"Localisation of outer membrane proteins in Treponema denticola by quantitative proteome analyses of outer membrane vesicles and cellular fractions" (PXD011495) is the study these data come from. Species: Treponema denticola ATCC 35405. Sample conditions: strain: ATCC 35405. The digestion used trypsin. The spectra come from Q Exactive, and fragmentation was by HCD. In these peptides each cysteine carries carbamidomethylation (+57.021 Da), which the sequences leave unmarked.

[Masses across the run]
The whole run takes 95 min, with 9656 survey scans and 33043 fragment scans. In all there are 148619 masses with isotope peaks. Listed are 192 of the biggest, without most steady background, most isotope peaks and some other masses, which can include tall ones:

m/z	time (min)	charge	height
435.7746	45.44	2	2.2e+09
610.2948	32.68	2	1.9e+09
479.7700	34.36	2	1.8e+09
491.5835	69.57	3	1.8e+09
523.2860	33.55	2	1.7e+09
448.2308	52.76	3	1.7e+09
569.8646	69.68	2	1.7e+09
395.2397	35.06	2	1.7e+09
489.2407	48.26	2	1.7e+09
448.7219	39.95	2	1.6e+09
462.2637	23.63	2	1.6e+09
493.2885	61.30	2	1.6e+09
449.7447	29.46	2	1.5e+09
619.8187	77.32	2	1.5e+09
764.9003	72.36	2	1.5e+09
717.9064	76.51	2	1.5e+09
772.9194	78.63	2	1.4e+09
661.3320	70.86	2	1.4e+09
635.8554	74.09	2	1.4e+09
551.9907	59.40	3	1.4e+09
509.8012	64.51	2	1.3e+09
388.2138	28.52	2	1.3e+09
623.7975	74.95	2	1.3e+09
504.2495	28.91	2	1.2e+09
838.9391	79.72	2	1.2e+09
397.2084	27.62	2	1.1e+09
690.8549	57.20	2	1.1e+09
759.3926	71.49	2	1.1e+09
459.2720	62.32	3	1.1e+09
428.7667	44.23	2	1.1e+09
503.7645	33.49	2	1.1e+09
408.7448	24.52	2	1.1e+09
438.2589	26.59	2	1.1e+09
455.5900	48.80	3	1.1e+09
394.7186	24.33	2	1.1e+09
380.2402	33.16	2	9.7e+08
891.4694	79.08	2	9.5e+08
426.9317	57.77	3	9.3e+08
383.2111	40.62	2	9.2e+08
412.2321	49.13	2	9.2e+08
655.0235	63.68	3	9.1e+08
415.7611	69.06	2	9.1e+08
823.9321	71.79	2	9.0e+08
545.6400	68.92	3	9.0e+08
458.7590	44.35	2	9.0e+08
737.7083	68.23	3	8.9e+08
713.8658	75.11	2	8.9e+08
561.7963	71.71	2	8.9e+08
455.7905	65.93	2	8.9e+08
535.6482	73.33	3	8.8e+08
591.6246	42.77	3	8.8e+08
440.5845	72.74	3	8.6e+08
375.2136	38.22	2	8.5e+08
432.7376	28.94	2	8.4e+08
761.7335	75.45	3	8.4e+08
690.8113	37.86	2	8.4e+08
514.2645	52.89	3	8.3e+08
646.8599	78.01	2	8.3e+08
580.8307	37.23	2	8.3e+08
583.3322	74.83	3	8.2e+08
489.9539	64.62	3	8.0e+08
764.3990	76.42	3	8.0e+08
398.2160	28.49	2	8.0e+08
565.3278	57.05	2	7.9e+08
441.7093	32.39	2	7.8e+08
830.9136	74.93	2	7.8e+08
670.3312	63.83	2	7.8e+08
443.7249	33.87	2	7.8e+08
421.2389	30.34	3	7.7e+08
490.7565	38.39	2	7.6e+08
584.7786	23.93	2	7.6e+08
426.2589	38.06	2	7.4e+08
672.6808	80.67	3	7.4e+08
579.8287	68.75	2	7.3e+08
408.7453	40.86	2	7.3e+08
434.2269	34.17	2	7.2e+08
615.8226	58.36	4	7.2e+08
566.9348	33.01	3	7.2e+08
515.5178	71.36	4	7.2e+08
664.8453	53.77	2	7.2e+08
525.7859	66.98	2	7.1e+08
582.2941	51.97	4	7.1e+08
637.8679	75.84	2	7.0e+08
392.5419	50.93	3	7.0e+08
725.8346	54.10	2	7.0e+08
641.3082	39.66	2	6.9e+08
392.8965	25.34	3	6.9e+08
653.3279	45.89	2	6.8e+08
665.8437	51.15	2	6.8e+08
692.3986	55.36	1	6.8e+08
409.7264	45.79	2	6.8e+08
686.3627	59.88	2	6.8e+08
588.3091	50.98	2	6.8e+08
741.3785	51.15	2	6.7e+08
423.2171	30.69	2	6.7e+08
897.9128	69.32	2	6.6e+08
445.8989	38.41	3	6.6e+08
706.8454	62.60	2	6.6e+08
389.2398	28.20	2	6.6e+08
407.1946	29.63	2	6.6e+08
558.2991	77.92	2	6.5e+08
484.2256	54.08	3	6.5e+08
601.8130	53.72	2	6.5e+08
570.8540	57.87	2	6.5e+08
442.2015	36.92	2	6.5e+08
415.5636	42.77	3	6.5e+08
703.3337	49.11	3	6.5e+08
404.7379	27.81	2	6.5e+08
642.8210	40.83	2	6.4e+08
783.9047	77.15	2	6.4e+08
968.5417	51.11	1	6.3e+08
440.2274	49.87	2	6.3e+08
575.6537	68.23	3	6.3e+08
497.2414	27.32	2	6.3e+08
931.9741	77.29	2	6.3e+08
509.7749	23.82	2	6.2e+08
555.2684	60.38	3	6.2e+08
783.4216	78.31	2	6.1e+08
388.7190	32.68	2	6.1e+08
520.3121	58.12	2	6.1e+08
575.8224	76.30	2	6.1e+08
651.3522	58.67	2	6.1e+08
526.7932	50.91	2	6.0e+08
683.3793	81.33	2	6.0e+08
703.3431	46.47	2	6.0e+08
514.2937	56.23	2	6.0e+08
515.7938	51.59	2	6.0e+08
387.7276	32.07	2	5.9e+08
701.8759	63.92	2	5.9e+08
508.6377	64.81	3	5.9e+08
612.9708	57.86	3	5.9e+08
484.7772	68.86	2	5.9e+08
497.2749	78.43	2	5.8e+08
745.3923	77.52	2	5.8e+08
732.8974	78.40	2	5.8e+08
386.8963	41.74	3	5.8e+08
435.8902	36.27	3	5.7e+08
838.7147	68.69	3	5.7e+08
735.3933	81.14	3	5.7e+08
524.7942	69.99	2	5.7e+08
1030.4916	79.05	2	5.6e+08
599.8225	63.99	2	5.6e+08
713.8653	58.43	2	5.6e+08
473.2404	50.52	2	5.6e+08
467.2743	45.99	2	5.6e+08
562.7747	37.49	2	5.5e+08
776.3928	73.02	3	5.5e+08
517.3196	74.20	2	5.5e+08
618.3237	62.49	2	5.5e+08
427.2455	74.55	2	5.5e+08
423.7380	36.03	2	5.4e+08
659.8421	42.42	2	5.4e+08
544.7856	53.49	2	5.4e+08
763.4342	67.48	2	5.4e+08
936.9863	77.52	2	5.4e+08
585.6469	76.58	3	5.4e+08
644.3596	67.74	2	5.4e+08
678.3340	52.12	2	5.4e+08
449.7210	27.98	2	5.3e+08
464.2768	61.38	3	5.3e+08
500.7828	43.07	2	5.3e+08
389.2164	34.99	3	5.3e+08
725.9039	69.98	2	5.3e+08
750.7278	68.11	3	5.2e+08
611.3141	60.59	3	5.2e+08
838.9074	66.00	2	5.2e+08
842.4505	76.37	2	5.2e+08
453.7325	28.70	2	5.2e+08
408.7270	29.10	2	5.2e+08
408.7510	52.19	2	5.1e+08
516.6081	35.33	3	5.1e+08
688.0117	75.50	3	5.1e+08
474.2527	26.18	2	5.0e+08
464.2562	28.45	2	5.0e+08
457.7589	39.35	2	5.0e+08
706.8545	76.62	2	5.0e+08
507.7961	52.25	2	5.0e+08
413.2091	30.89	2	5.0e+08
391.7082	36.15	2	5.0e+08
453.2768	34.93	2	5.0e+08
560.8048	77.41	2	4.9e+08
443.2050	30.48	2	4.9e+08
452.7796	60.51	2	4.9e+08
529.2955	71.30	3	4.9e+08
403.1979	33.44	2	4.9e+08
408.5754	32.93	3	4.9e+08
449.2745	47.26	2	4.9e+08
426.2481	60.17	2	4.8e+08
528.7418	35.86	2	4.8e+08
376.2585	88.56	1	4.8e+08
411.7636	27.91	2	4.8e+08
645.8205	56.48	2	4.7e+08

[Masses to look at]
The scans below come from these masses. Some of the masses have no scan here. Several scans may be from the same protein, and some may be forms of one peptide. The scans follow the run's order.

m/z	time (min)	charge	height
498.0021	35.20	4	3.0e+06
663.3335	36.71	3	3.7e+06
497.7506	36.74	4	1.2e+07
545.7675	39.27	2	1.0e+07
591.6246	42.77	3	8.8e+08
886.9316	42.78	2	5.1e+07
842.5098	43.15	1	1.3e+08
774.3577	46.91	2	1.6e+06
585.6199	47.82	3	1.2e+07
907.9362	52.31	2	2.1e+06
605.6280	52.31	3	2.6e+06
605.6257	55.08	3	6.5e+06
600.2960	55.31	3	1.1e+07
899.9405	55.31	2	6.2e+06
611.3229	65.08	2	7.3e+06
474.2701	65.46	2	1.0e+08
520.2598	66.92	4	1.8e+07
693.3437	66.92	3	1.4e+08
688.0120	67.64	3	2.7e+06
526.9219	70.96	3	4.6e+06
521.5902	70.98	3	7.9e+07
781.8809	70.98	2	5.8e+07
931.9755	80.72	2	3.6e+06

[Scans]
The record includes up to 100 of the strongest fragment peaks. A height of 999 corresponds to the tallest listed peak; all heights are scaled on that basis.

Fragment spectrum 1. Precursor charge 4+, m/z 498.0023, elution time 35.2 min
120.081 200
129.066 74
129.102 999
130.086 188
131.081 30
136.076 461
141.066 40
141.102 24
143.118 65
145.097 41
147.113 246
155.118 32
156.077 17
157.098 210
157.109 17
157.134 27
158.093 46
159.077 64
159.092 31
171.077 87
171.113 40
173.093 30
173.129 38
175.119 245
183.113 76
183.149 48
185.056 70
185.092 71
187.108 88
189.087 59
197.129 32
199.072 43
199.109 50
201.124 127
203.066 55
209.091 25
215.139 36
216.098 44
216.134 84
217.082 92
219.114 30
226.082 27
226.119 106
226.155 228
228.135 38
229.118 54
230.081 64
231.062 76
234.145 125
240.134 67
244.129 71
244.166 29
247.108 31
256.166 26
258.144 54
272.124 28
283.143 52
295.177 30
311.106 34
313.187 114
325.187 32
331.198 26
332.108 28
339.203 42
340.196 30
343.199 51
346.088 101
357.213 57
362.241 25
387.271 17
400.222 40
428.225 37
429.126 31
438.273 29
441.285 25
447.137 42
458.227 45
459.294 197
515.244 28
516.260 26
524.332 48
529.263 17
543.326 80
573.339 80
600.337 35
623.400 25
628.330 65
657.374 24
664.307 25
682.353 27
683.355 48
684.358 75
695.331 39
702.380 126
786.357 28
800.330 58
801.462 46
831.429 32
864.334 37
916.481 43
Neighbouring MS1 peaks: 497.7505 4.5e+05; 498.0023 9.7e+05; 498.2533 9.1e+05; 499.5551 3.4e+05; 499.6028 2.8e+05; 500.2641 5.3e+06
ID: IDKVDGITDDDVENPKSK isolated at M+1, 99%
Protein: Cytoplasmic filament protein A (cfpA, Q73PF7)
Fragment matches:
129.102  y1-H2O
130.086  y1-NH3
147.113  y1
201.124  a2
216.134  y2-H2O
229.118  b2
234.145  y2
272.124  int. VDG
295.177  int. PKS-H2O
313.187  int. PKS
332.108  int. TDD
339.203  b3-H2O
340.196  int. NPK
343.199  int. DKV
346.088  int. DDD
357.213  b3
362.241  y3
400.222  int. KVDG
438.273  b4-H2O
441.285  y4-H2O
447.137  int. TDDD
458.227  int. DKVD
459.294  y4
516.260  y9++
573.339  y5
600.337  a6
628.330  b6
702.380  y6
916.481  y8

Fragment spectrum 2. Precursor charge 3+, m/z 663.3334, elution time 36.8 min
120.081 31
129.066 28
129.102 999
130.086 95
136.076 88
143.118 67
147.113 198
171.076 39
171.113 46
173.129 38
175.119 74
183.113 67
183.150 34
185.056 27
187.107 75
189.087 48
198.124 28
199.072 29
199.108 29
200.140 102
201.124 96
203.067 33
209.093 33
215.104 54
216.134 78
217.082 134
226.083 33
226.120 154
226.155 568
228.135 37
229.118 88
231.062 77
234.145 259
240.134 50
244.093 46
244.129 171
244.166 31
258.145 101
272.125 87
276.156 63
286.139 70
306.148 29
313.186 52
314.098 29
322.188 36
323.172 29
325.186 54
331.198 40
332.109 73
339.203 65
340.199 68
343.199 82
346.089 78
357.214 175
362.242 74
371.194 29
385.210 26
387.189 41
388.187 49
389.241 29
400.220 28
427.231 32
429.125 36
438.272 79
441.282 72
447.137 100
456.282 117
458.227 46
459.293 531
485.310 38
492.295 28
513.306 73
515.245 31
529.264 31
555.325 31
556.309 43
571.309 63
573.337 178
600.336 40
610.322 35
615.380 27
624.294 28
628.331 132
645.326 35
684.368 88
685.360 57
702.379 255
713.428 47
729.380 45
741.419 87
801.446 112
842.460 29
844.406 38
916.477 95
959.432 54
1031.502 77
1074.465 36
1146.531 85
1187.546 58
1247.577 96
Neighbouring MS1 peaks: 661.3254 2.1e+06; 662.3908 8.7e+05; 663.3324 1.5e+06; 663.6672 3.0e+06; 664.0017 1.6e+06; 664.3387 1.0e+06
ID: IDKVDGITDDDVENPKSK, 99%
Protein: Cytoplasmic filament protein A (cfpA, Q73PF7)
Fragment matches:
129.102  y1-H2O
130.086  y1-NH3
143.118  int. GI-CO
147.113  y1
171.113  int. GI
187.107  int. VD-CO
189.087  int. TD-CO
199.072  int. TD-H2O
201.124  a2
203.067  int. DD-CO
215.104  int. VD
216.134  y2-H2O
217.082  int. TD
226.083  int. EN-H2O
226.155  int. PK
229.118  b2
231.062  int. DD
234.145  y2
244.093  int. EN
244.129  int. DK
272.125  int. VDG
286.139  int. DGI
313.186  int. PKS
314.098  int. TDD-H2O
332.109  int. TDD
339.203  b3-H2O
340.199  int. NPK
343.199  int. DKV
346.089  int. DDD
357.214  b3
362.242  y3
385.210  int. VDGI
387.189  int. DGIT
400.220  int. KVDG
427.231  int. NPKS
438.272  b4-H2O
441.282  y4-H2O
447.137  int. TDDD
456.282  b4
458.227  int. DKVD
459.293  y4
555.325  y5-H2O
556.309  y5-NH3
571.309  b5
573.337  y5
600.336  a6
610.322  b6-H2O
624.294  y11++
628.331  b6
684.368  y6-H2O
702.379  y6
741.419  b7
801.446  y7
842.460  b8
916.477  y8
1031.502  y9
1146.531  y10
1187.546  b11
1247.577  y11

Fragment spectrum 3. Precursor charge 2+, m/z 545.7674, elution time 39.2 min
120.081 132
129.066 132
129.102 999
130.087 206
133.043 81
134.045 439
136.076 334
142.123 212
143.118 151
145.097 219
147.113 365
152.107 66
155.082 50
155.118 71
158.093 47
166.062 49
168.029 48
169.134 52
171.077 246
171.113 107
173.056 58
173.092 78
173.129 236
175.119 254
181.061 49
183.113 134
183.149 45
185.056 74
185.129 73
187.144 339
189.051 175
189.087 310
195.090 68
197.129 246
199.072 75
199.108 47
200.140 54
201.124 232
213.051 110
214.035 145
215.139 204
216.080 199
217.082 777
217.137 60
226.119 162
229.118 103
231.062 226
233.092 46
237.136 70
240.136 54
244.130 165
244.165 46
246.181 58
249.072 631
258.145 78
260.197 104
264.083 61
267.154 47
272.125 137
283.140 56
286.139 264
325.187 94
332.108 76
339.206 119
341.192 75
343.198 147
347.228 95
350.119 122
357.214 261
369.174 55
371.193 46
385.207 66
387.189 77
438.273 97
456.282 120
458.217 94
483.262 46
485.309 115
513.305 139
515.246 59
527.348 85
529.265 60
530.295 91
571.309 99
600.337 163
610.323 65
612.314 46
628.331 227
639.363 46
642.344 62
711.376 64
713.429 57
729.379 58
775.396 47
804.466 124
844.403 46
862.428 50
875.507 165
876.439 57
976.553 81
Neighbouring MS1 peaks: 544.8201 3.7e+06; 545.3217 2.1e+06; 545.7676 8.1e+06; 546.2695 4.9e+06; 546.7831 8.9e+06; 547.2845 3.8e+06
Against scan 2, the neutral mass is about 897.46 Da lighter. Shared peaks include that scan's b2, b3, b4, b5 and b6. Shifted by that mass: that scan's y9 to 134.045 (y1 here), y10 to 249.072 (y2 here), y11 to 350.119 (y3 here).
ID: IDKVDGITDD, 99%
Protein: Cytoplasmic filament protein A (cfpA, Q73PF7)
Fragment matches:
134.045  y1
201.124  a2
229.118  b2
231.062  y2-H2O
249.072  y2
272.125  int. VDG
286.139  int. DGI
332.108  y3-H2O
339.206  b3-H2O
343.198  int. DKV
350.119  y3
357.214  b3
385.207  int. VDGI
387.189  int. DGIT
438.273  b4-H2O
456.282  b4
571.309  b5
600.337  a6
610.323  b6-H2O
628.331  b6
844.403  y8-H2O

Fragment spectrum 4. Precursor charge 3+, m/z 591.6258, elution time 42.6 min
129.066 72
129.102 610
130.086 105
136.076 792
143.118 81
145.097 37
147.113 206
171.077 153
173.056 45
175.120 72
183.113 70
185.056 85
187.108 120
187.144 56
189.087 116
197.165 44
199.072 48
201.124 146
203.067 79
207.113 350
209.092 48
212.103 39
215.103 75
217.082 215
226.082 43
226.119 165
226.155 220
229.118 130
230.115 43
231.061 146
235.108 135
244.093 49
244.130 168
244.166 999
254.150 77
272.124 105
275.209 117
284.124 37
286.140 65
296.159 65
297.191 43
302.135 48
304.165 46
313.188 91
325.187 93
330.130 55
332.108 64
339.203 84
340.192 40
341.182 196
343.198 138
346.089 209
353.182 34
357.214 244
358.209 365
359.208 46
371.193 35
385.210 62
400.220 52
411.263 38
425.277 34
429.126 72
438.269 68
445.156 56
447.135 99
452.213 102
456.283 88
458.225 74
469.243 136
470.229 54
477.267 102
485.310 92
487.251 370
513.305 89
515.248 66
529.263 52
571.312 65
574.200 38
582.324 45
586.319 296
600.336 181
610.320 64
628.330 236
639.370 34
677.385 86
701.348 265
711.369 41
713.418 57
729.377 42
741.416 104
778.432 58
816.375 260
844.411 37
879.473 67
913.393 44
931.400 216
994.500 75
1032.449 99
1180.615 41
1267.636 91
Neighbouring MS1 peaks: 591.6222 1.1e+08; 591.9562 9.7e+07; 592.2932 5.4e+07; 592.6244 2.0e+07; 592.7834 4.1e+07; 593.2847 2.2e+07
Against scan 2, the neutral mass is about 215.12 Da lighter. Recurring here: scan 2's b2, b3, b4, b5, b6, b7 and y1. Moved by the same mass: scan 2's y4 to 244.166 (y2 here), y5 to 358.209 (y3 here), y6 to 487.251 (y4 here), y7 to 586.319 (y5 here), y8 to 701.348 (y6 here).
ID: IDKVDGITDDDVENPK, 99%
Protein: Cytoplasmic filament protein A (cfpA, Q73PF7)
Fragment matches:
129.102  y1-H2O
130.086  y1-NH3
147.113  y1
173.056  int. DG
187.108  int. VD-CO
189.087  int. TD-CO
199.072  int. TD-H2O
201.124  a2
203.067  int. DD-CO
212.103  int. NP
215.103  int. VD
217.082  int. TD
226.082  int. EN-H2O
226.155  y2-H2O
229.118  b2
231.061  int. DD
244.093  int. EN
244.130  y4++
244.166  y2
272.124  int. VDG
286.140  int. DGI
330.130  int. DDV
332.108  int. TDD
339.203  b3-H2O
341.182  y3-NH3
343.198  int. DKV
346.089  int. DDD
357.214  b3
358.209  y3
385.210  int. VDGI
400.220  int. KVDG
438.269  b4-H2O
445.156  int. DDDV
447.135  int. TDDD
456.283  b4
458.225  int. DKVD
469.243  y4-H2O
470.229  y4-NH3
487.251  y4
571.312  b5
586.319  y5
600.336  a6
610.320  b6-H2O
628.330  b6
701.348  y6
713.418  a7
741.416  b7
816.375  y7
913.393  y8-H2O
931.400  y8
1032.449  y9
Likely also present: YAGTISSVDTTSISDKK (3+, m/z 591.64): b2 235.108, y2 275.209, y4 477.267, y6 677.385, y7 778.432, y8 879.473, y9 994.500, y12 1267.636

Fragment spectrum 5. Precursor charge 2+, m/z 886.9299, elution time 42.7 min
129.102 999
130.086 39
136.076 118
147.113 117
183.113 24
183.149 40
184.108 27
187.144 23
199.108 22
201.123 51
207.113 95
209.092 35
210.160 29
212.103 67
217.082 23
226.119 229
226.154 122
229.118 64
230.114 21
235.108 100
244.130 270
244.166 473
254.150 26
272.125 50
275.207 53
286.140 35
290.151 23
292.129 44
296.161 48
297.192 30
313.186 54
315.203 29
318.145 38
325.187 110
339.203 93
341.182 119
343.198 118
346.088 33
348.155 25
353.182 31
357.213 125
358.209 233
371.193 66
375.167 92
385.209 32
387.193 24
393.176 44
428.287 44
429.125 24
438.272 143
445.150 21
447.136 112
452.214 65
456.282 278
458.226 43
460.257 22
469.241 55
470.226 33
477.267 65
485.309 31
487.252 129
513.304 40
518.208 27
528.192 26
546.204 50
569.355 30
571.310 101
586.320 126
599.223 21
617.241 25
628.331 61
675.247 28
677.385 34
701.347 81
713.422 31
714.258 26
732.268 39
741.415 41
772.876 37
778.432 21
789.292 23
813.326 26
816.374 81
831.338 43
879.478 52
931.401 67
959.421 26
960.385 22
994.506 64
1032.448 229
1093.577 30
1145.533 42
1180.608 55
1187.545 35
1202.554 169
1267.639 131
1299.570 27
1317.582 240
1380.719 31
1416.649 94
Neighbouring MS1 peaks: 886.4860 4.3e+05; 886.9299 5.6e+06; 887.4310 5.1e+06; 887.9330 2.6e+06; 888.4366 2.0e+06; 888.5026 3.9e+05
Same neutral mass as scan 4, in a different charge state and at about the same time. The peaks in common include scan 4's y2, y3, y4, y5, y6, y7, y8 and y9.
ID: IDKVDGITDDDVENPK, 99%
Protein: Cytoplasmic filament protein A (cfpA, Q73PF7)
Fragment matches:
129.102  y1-H2O
130.086  y1-NH3
147.113  y1
184.108  int. NP-CO
201.123  a2
212.103  int. NP
217.082  int. TD
226.154  y2-H2O
229.118  b2
244.130  int. DK
244.166  y2
272.125  int. VDG
286.140  int. DGI
339.203  b3-H2O
341.182  y3-NH3
343.198  int. DKV
346.088  int. DDD
357.213  b3
358.209  y3
385.209  int. VDGI
428.287  a4
438.272  b4-H2O
447.136  int. TDDD
456.282  b4
458.226  int. DKVD
469.241  y4-H2O
470.226  y4-NH3
487.252  y4
571.310  b5
586.320  y5
628.331  b6
701.347  y6
713.422  a7
741.415  b7
772.876  y14++
816.374  y7
931.401  y8
1032.448  y9
1145.533  y10
1187.545  b11
1202.554  y11
1299.570  y12-H2O
1317.582  y12
1416.649  y13
Likely also present: YAGTISSVDTTSISDKK (2+, m/z 886.95): b2 235.108, y2 275.207, b3 292.129, b4 393.176, y4 477.267, y6 677.385, y7 778.432, y8 879.478, y9 994.506, y10 1093.577, y11 1180.608, y12 1267.639, y13 1380.719

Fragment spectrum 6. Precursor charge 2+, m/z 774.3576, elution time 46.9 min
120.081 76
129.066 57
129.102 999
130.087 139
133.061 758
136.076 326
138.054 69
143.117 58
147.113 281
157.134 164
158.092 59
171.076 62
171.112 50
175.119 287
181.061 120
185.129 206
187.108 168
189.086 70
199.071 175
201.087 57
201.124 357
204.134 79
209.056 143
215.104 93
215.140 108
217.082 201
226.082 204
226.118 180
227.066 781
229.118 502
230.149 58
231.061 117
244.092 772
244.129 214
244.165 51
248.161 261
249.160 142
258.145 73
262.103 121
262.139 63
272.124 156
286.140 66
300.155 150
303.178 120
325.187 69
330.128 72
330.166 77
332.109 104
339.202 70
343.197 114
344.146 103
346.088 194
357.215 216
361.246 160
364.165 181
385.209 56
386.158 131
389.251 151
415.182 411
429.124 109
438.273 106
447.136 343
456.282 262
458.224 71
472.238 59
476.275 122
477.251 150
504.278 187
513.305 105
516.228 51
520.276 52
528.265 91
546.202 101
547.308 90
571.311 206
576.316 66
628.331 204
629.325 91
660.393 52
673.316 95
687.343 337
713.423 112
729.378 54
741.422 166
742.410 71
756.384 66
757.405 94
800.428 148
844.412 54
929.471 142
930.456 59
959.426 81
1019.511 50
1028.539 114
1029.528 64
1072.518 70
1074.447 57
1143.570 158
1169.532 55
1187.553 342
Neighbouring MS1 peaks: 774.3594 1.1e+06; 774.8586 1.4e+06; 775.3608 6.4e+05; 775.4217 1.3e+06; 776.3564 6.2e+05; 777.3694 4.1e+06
Compared with scan 5, this peptide measures about 225.14 Da lighter. The peaks in common include scan 5's b2, b3, b4, b5, b6, b7 and b11. Shifted by that mass: scan 5's y3 to 133.061 (y1 here), y4 to 262.103 (y2 here).
ID: IDKVDGITDDDVEN, 99%
Protein: Cytoplasmic filament protein A (cfpA, Q73PF7)
Fragment matches:
133.061  y1
201.124  a2
229.118  b2
244.092  y2-H2O
262.103  y2
272.124  int. VDG
286.140  int. DGI
330.128  int. DDV
330.166  int. ITD
332.109  int. TDD
339.202  b3-H2O
343.197  int. DKV
344.146  y3-NH3
346.088  int. DDD
357.215  b3
385.209  int. VDGI
438.273  b4-H2O
447.136  int. TDDD
456.282  b4
458.224  int. DKVD
571.311  b5
628.331  b6
713.423  a7
741.422  b7
1072.518  b10
1169.532  b11-H2O
1187.553  b11

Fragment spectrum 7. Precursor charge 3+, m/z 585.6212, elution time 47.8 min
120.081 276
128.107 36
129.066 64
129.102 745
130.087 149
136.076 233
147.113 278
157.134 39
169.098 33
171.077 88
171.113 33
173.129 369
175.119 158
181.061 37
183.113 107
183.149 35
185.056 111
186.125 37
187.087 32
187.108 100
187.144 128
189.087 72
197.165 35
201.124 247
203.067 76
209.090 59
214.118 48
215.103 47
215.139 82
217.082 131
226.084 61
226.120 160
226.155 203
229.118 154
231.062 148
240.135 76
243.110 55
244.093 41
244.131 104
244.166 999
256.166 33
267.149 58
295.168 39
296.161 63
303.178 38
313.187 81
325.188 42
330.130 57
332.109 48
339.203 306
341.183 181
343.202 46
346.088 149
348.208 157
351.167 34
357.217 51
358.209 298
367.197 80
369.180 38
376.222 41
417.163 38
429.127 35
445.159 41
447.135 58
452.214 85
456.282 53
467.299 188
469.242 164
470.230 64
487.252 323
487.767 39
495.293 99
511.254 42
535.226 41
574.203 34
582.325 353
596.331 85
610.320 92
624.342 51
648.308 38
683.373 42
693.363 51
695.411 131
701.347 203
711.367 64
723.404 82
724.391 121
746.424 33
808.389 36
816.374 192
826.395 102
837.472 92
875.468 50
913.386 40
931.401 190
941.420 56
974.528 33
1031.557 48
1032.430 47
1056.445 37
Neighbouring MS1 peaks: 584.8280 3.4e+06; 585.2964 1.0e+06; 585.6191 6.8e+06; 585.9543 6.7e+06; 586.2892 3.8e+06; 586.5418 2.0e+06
ID: unassigned

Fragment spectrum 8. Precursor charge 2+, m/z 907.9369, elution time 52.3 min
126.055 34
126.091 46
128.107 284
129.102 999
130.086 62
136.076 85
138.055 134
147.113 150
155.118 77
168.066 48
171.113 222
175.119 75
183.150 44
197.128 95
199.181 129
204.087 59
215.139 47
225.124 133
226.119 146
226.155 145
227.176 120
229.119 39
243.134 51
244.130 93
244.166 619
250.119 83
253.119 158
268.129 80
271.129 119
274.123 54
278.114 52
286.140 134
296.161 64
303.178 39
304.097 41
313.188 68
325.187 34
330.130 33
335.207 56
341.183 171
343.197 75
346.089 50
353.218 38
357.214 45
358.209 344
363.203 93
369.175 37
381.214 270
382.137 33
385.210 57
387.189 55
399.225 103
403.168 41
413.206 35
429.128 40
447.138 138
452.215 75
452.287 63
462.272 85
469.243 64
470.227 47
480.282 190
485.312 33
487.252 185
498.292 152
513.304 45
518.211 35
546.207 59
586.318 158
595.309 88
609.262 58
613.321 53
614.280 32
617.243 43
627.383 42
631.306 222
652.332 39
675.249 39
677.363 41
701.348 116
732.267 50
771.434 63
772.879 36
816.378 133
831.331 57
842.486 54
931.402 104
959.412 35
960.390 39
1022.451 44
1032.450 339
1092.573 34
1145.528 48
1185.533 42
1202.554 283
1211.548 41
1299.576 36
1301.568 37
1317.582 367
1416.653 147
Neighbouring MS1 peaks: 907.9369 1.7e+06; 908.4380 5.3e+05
Relative to scan 4, this peptide measures about 42.00 Da heavier. The peaks in common include that scan's y2, y3, y4, y5, y6, y7, y8 and y9. Moved by the same mass: that scan's b2 to 271.129, b3 to 399.225, b4 to 498.292, b5 to 613.321.
ID: [+42.0106]-IDKVDGITDDDVENPK, 90%
Protein: Cytoplasmic filament protein A (cfpA, Q73PF7)
Fragment matches:
128.107  a1
129.102  y1-H2O
130.086  y1-NH3
147.113  y1
171.113  int. GI
197.128  int. IT-H2O
215.139  int. IT
226.155  y2-H2O
229.119  int. VE
243.134  a2
244.130  int. DK
244.166  y2
253.119  b2-H2O
271.129  b2
286.140  int. DGI
330.130  int. DDV
341.183  y3-NH3
343.197  int. DKV
346.089  int. DDD
358.209  y3
381.214  b3-H2O
385.210  int. VDGI
387.189  int. DGIT
399.225  b3
447.138  int. TDDD
469.243  y4-H2O
470.227  y4-NH3
480.282  b4-H2O
487.252  y4
498.292  b4
586.318  y5
595.309  b5-H2O
613.321  b5
652.332  b6-H2O
701.348  y6
772.879  y14++
816.378  y7
931.402  y8
1032.450  y9
1145.528  y10
1185.533  y11-NH3
1202.554  y11
1211.548  b11-H2O
1299.576  y12-H2O
1317.582  y12
1416.653  y13

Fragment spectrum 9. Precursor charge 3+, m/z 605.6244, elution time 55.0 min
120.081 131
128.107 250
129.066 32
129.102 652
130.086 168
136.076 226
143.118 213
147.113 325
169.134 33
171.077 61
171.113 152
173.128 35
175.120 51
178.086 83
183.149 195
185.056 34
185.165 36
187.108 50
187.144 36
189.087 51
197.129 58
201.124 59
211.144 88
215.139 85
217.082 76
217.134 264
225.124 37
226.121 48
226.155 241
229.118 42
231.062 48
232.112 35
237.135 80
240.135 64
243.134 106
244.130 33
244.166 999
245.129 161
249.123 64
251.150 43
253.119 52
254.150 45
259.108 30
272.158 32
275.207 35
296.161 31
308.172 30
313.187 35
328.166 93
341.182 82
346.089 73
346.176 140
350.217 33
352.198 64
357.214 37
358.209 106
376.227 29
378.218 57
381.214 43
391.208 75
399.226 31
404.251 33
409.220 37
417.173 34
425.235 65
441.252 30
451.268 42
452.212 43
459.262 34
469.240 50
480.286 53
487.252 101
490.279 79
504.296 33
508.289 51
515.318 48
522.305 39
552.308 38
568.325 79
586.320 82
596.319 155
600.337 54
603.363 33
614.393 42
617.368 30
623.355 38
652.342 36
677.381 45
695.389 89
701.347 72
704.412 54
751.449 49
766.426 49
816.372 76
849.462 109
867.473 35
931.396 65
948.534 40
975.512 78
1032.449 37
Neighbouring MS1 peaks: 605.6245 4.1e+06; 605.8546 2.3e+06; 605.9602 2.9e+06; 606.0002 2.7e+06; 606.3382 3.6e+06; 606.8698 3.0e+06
Same neutral mass as scan 8, in a different charge state, but 3 min later. The peaks in common include that scan's y2, y3, y4, y5, y6, y7, y8 and y9.
ID: [+42.0106]-IDKVDGITDDDVENPK, 65%; or IDK[+42.0106]VDGITDDDVENPK, 20%; or other, 15%
The site of the modification is ambiguous.
Protein: Cytoplasmic filament protein A (cfpA, Q73PF7), if the peptide is right
Fragment matches, taking the likeliest candidate:
128.107  a1
129.102  y1-H2O
130.086  y1-NH3
147.113  y1
226.155  y2-H2O
243.134  a2
244.130  y4++
244.166  y2
253.119  b2-H2O
254.150  int. GIT-H2O
272.158  int. GIT
341.182  y3-NH3
346.089  int. DDD
358.209  y3
381.214  b3-H2O
399.226  b3
469.240  y4-H2O
480.286  b4-H2O
487.252  y4
586.320  y5
701.347  y6
816.372  y7
931.396  y8
1032.449  y9

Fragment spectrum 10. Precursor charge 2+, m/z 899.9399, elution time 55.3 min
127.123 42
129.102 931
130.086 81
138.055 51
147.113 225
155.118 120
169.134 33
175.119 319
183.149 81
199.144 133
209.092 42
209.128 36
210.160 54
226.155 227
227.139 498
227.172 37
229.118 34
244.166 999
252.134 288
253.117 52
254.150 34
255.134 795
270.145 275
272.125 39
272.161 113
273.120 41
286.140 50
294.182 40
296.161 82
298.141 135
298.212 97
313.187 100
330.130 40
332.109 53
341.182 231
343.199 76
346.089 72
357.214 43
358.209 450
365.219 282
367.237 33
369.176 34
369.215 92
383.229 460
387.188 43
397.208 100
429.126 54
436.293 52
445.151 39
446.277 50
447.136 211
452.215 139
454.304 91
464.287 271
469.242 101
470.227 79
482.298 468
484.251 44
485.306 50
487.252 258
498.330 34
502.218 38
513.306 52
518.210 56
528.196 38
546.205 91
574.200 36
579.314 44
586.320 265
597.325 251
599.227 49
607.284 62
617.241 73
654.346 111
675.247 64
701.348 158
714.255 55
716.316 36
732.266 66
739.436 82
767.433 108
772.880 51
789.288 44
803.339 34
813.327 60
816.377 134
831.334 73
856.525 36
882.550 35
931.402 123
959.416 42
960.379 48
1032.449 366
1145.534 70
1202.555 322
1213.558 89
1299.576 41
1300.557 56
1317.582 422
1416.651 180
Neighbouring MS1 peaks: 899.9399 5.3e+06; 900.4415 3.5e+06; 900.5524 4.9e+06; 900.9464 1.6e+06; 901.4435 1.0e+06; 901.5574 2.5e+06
Compared with scan 4, this peptide measures about 26.01 Da heavier. Recurring here: that scan's y2, y3, y4, y5, y6, y7, y8 and y9. Moved by the same mass: that scan's b2 to 255.134, b3 to 383.229, b4 to 482.298, b5 to 597.325, b6 to 654.346.
ID: [+26.0157]-IDKVDGITDDDVENPK, 90%
Protein: Cytoplasmic filament protein A (cfpA, Q73PF7)
Fragment matches:
129.102  y1-H2O
130.086  y1-NH3
147.113  y1
226.155  y2-H2O
227.139  a2
229.118  int. VE
244.166  y2
254.150  int. GIT-H2O
255.134  b2
272.125  int. VDG
272.161  int. GIT
286.140  int. DGI
330.130  int. DDV
332.109  int. TDD
341.182  y3-NH3
343.199  int. DKV
346.089  int. DDD
358.209  y3
365.219  b3-H2O
383.229  b3
387.188  int. DGIT
447.136  int. TDDD
454.304  a4
464.287  b4-H2O
469.242  y4-H2O
470.227  y4-NH3
482.298  b4
487.252  y4
579.314  b5-H2O
586.320  y5
597.325  b5
607.284  b11++
654.346  b6
701.348  y6
739.436  a7
767.433  b7
772.880  y14++
816.377  y7
931.402  y8
1032.449  y9
1145.534  y10
1202.555  y11
1213.558  b11
1299.576  y12-H2O
1300.557  y12-NH3
1317.582  y12
1416.651  y13

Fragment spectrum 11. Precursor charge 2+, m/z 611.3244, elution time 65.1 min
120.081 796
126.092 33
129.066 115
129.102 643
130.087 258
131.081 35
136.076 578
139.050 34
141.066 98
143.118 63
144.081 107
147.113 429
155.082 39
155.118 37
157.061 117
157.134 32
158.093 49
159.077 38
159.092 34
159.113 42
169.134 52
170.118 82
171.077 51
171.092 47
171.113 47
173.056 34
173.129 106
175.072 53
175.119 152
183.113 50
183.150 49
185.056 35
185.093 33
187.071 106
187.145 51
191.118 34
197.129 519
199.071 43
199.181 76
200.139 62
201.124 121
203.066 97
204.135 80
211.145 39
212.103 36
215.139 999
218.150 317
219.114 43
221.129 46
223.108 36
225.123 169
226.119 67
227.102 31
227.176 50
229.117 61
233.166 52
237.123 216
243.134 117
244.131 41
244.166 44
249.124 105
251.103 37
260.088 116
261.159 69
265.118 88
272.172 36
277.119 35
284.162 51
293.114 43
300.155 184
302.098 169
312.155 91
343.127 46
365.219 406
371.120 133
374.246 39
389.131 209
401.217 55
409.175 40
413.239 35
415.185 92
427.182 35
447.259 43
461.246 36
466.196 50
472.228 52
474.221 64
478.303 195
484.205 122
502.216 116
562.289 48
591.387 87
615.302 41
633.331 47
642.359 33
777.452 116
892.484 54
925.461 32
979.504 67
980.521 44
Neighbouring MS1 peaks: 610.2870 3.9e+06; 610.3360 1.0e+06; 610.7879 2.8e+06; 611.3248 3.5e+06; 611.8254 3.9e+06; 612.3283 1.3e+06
ID: ELSDGEIIFAK, 99%
Protein: Cytoplasmic filament protein A (cfpA, Q73PF7)
Fragment matches:
120.081  immonium F
129.102  y1-H2O
130.087  y1-NH3
147.113  y1
200.139  y2-H2O
201.124  y2-NH3
215.139  a2
218.150  y2
225.123  b2-H2O
243.134  b2
260.088  int. SDG
300.155  int. GEI
302.098  int. DGE
312.155  b3-H2O
365.219  y3
374.246  int. IIF
389.131  int. SDGE
413.239  int. GEII
415.185  int. DGEI
427.182  b4-H2O
474.221  a5
478.303  y4
484.205  b5-H2O
502.216  b5
591.387  y5
777.452  y7
892.484  y8
979.504  y9

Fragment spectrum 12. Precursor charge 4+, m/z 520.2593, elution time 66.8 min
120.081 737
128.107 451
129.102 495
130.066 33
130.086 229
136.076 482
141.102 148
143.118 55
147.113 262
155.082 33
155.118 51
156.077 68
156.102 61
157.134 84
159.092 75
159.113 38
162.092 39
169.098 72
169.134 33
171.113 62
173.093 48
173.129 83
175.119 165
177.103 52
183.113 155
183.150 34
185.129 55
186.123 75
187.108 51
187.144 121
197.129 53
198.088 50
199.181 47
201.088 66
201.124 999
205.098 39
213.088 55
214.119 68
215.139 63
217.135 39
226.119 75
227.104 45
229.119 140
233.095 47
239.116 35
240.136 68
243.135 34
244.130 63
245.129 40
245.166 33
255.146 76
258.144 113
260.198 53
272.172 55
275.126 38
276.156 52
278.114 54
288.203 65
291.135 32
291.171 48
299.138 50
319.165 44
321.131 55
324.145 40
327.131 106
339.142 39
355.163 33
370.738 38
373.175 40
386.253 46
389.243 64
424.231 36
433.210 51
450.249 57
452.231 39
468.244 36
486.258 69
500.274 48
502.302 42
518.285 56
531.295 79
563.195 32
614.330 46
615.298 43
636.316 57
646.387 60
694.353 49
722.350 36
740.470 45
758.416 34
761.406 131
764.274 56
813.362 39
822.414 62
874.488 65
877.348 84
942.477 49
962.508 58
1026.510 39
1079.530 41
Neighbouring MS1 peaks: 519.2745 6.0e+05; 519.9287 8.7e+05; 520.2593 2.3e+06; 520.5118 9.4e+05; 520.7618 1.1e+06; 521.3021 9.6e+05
ID: DLLSNHYM[+15.9949]DVIDKEIEK, 99%
Protein: Cytoplasmic filament protein A (cfpA, Q73PF7)
Fragment matches:
129.102  y1-H2O
130.086  y1-NH3
136.076  immonium Y
147.113  y1
201.124  a2
229.119  b2
258.144  y2-H2O
276.156  y2
321.131  int. SNH-H2O
339.142  int. SNH
355.163  int. DKE-H2O
373.175  int. DKE
389.243  y3
486.258  int. IDKE
500.274  y4-H2O
518.285  y4
563.195  int. HYM[+15.9949]D
646.387  y5
761.406  y6
874.488  y7

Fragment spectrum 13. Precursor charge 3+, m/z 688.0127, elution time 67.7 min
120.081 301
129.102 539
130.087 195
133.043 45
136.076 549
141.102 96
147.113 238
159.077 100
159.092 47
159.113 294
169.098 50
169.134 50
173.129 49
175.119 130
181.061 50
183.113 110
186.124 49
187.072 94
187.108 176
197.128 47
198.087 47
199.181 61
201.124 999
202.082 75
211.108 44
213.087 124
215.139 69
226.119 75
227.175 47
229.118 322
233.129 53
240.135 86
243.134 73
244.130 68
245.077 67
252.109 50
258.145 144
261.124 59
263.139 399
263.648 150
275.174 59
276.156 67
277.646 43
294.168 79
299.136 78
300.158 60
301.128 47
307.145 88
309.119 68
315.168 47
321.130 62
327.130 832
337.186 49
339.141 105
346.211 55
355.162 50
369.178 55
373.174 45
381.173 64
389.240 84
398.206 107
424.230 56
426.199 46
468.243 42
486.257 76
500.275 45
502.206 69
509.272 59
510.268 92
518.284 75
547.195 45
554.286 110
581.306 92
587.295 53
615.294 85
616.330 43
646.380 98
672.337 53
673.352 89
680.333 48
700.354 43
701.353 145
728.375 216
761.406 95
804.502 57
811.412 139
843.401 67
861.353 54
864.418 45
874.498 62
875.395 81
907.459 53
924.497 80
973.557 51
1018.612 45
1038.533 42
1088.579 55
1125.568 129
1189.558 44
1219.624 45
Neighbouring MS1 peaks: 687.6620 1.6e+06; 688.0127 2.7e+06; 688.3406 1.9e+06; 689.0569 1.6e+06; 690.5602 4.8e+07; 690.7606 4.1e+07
Against scan 12, this peptide measures about 15.99 Da lighter. Recurring here: that scan's b2, y1, y2, y3, y4, y5 and y6.
ID: DLLSNHYMDVIDKEIEK, 99%
Protein: Cytoplasmic filament protein A (cfpA, Q73PF7)
Fragment matches:
129.102  y1-H2O
130.087  y1-NH3
136.076  immonium Y
147.113  y1
201.124  a2
211.108  b2-H2O
229.118  b2
258.145  y2-H2O
276.156  y2
315.168  int. LSN
321.130  int. SNH-H2O
339.141  int. SNH
355.162  int. DKE-H2O
373.174  int. DKE
389.240  y3
486.257  int. IDKE
500.275  y4-H2O
502.206  int. SNHY
518.284  y4
547.195  int. HYMD
646.380  y5
680.333  b6
761.406  y6
843.401  b7
973.557  y8
1088.579  y9
1219.624  y10

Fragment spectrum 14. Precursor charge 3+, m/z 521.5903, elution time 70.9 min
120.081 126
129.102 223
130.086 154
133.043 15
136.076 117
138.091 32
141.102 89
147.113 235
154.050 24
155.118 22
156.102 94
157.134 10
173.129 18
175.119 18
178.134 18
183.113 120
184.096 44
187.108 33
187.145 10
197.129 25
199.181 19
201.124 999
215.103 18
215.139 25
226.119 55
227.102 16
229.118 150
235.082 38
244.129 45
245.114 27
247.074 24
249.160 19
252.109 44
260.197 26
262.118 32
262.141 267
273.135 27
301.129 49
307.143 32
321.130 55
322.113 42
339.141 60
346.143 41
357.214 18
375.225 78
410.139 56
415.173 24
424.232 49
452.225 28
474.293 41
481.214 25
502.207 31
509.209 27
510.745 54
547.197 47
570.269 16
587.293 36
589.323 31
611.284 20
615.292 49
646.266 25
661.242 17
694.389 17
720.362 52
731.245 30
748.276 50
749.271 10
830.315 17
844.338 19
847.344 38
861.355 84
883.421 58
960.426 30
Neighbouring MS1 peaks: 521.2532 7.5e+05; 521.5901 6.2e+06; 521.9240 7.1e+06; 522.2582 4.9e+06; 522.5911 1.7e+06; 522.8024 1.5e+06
Against scan 13, this peptide measures about 499.27 Da lighter. The peaks in common include scan 13's b2 and y1. Shifted by that mass: scan 13's y6 to 262.141 (y2 here), y8 to 474.293 (y4 here), y9 to 589.323 (y5 here), y10 to 720.362 (y6 here).
ID: DLLSNHYMDVIDK, 99%
Protein: Cytoplasmic filament protein A (cfpA, Q73PF7)
Fragment matches:
129.102  y1-H2O
130.086  y1-NH3
136.076  immonium Y
147.113  y1
187.108  int. DV-CO
201.124  a2
215.103  int. DV
229.118  b2
244.129  y2-H2O
245.114  y2-NH3
247.074  int. MD
252.109  int. NH
262.141  y2
273.135  int. HY-CO
301.129  int. HY
321.130  int. SNH-H2O
339.141  int. SNH
346.143  int. MDV
357.214  y3-H2O
375.225  y3
410.139  int. YMD
415.173  int. NHY
452.225  int. LSNH
474.293  y4
502.207  int. SNHY
509.209  int. YMDV
510.745  y8++
547.197  int. HYMD
589.323  y5
611.284  y10++
720.362  y6
883.421  y7

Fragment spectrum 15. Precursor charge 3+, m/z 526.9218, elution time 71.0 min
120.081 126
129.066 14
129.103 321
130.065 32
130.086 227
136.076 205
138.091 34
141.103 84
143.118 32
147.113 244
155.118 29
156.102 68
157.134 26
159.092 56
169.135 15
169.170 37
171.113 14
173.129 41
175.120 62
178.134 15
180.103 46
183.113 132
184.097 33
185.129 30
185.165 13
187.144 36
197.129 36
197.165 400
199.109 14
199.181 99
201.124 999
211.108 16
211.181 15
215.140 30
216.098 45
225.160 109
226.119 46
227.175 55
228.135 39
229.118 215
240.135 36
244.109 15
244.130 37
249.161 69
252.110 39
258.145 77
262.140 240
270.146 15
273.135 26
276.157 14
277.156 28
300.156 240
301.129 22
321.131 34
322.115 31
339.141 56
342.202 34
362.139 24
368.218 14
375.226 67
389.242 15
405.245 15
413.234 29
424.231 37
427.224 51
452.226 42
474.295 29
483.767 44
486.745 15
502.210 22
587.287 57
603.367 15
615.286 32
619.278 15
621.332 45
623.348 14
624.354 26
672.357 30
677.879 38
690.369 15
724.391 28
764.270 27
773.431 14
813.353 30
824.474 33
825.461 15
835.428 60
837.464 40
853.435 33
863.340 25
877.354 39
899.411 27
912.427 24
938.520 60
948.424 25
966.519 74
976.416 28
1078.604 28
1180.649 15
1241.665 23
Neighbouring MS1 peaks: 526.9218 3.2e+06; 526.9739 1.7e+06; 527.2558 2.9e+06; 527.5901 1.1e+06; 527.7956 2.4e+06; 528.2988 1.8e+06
Relative to scan 14, the neutral mass is about 15.99 Da heavier. Shared peaks include that scan's b2, y1, y2, y3 and y4. Moved by the same mass, divided by the ion's charge: scan 14's y7 to 899.411, y10++ to 619.278.
ID: DLLSNHYM[+15.9949]DVIDK, 99%
Protein: Cytoplasmic filament protein A (cfpA, Q73PF7)
Fragment matches:
129.103  y1-H2O
130.086  y1-NH3
136.076  immonium Y
147.113  y1
201.124  a2
211.108  b2-H2O
229.118  b2
244.130  y2-H2O
262.140  y2
321.131  int. SNH-H2O
339.141  int. SNH
342.202  b3
362.139  int. M[+15.9949]DV
375.226  y3
452.226  int. LSNH
474.295  y4
619.278  y10++
672.357  y6-CH4SO
899.411  y7

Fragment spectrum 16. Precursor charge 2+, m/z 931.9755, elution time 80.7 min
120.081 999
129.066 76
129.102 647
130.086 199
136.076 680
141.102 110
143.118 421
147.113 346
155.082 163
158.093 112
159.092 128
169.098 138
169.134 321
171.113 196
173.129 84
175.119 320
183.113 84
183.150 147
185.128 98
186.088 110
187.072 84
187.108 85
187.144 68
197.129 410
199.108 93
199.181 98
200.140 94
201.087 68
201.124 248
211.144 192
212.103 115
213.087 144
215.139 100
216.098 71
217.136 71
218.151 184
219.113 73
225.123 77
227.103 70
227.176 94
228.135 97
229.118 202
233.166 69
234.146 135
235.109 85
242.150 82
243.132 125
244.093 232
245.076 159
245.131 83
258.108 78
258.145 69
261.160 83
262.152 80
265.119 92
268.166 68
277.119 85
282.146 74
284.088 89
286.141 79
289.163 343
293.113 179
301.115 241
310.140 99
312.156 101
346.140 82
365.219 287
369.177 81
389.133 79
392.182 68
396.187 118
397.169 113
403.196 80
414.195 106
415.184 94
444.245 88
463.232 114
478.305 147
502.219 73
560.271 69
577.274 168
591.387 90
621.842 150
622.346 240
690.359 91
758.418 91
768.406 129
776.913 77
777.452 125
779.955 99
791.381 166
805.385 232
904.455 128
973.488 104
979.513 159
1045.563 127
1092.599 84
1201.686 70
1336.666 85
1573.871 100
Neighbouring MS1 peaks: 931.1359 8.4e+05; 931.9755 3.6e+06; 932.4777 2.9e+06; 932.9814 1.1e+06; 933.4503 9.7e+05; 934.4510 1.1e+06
Against scan 11, the neutral mass is about 641.30 Da heavier. Recurring here: scan 11's y1, y2, y3, y4, y5, y7 and y9.
ID: IDQGLDELSDGEIIFAK, 99%
Protein: Cytoplasmic filament protein A (cfpA, Q73PF7)
Fragment matches:
120.081  immonium F
129.102  y1-H2O
130.086  y1-NH3
147.113  y1
200.140  y2-H2O
201.124  a2
218.151  y2
229.118  b2
286.141  int. GLD
301.115  int. DQG
365.219  y3
389.133  int. SDGE
396.187  b4-H2O
397.169  b4-NH3
414.195  b4
415.184  int. GLDE
478.305  y4
591.387  y5
777.452  y7
979.513  y9
1092.599  y10
1336.666  y12

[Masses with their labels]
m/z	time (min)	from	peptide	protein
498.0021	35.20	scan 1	IDKVDGITDDDVENPKSK isolated at M+1	cfpA
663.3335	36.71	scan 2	IDKVDGITDDDVENPKSK	cfpA
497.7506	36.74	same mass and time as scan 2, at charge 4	IDKVDGITDDDVENPKSK	cfpA
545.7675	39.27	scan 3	IDKVDGITDD	cfpA
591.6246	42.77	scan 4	IDKVDGITDDDVENPK	cfpA
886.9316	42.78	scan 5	IDKVDGITDDDVENPK	cfpA
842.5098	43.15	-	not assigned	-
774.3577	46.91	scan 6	IDKVDGITDDDVEN	cfpA
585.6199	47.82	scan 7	not assigned	-
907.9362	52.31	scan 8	[+42.0106]-IDKVDGITDDDVENPK	cfpA
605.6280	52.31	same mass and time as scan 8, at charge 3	[+42.0106]-IDKVDGITDDDVENPK	cfpA
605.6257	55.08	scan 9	[+42.0106]-IDKVDGITDDDVENPK (uncertain)	cfpA, if the peptide is right
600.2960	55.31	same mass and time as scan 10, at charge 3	[+26.0157]-IDKVDGITDDDVENPK	cfpA
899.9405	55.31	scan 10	[+26.0157]-IDKVDGITDDDVENPK	cfpA
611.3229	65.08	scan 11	ELSDGEIIFAK	cfpA
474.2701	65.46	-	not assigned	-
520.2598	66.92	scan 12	DLLSNHYM[+15.9949]DVIDKEIEK	cfpA
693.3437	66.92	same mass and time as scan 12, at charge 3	DLLSNHYM[+15.9949]DVIDKEIEK	cfpA
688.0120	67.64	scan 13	DLLSNHYMDVIDKEIEK	cfpA
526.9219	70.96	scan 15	DLLSNHYM[+15.9949]DVIDK	cfpA
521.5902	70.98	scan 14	DLLSNHYMDVIDK	cfpA
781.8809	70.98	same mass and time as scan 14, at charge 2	DLLSNHYMDVIDK	cfpA
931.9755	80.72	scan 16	IDQGLDELSDGEIIFAK	cfpA

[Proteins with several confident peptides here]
- Scans 1, 2, 3, 4, 5, 6, 8, 10, 11, 12, 13, 14, 15 and 16: 8 peptides of Cytoplasmic filament protein A (cfpA, Q73PF7). These scans cover residues 234-250 and 256-290 of its 682 residues. Scan 9 may belong here too.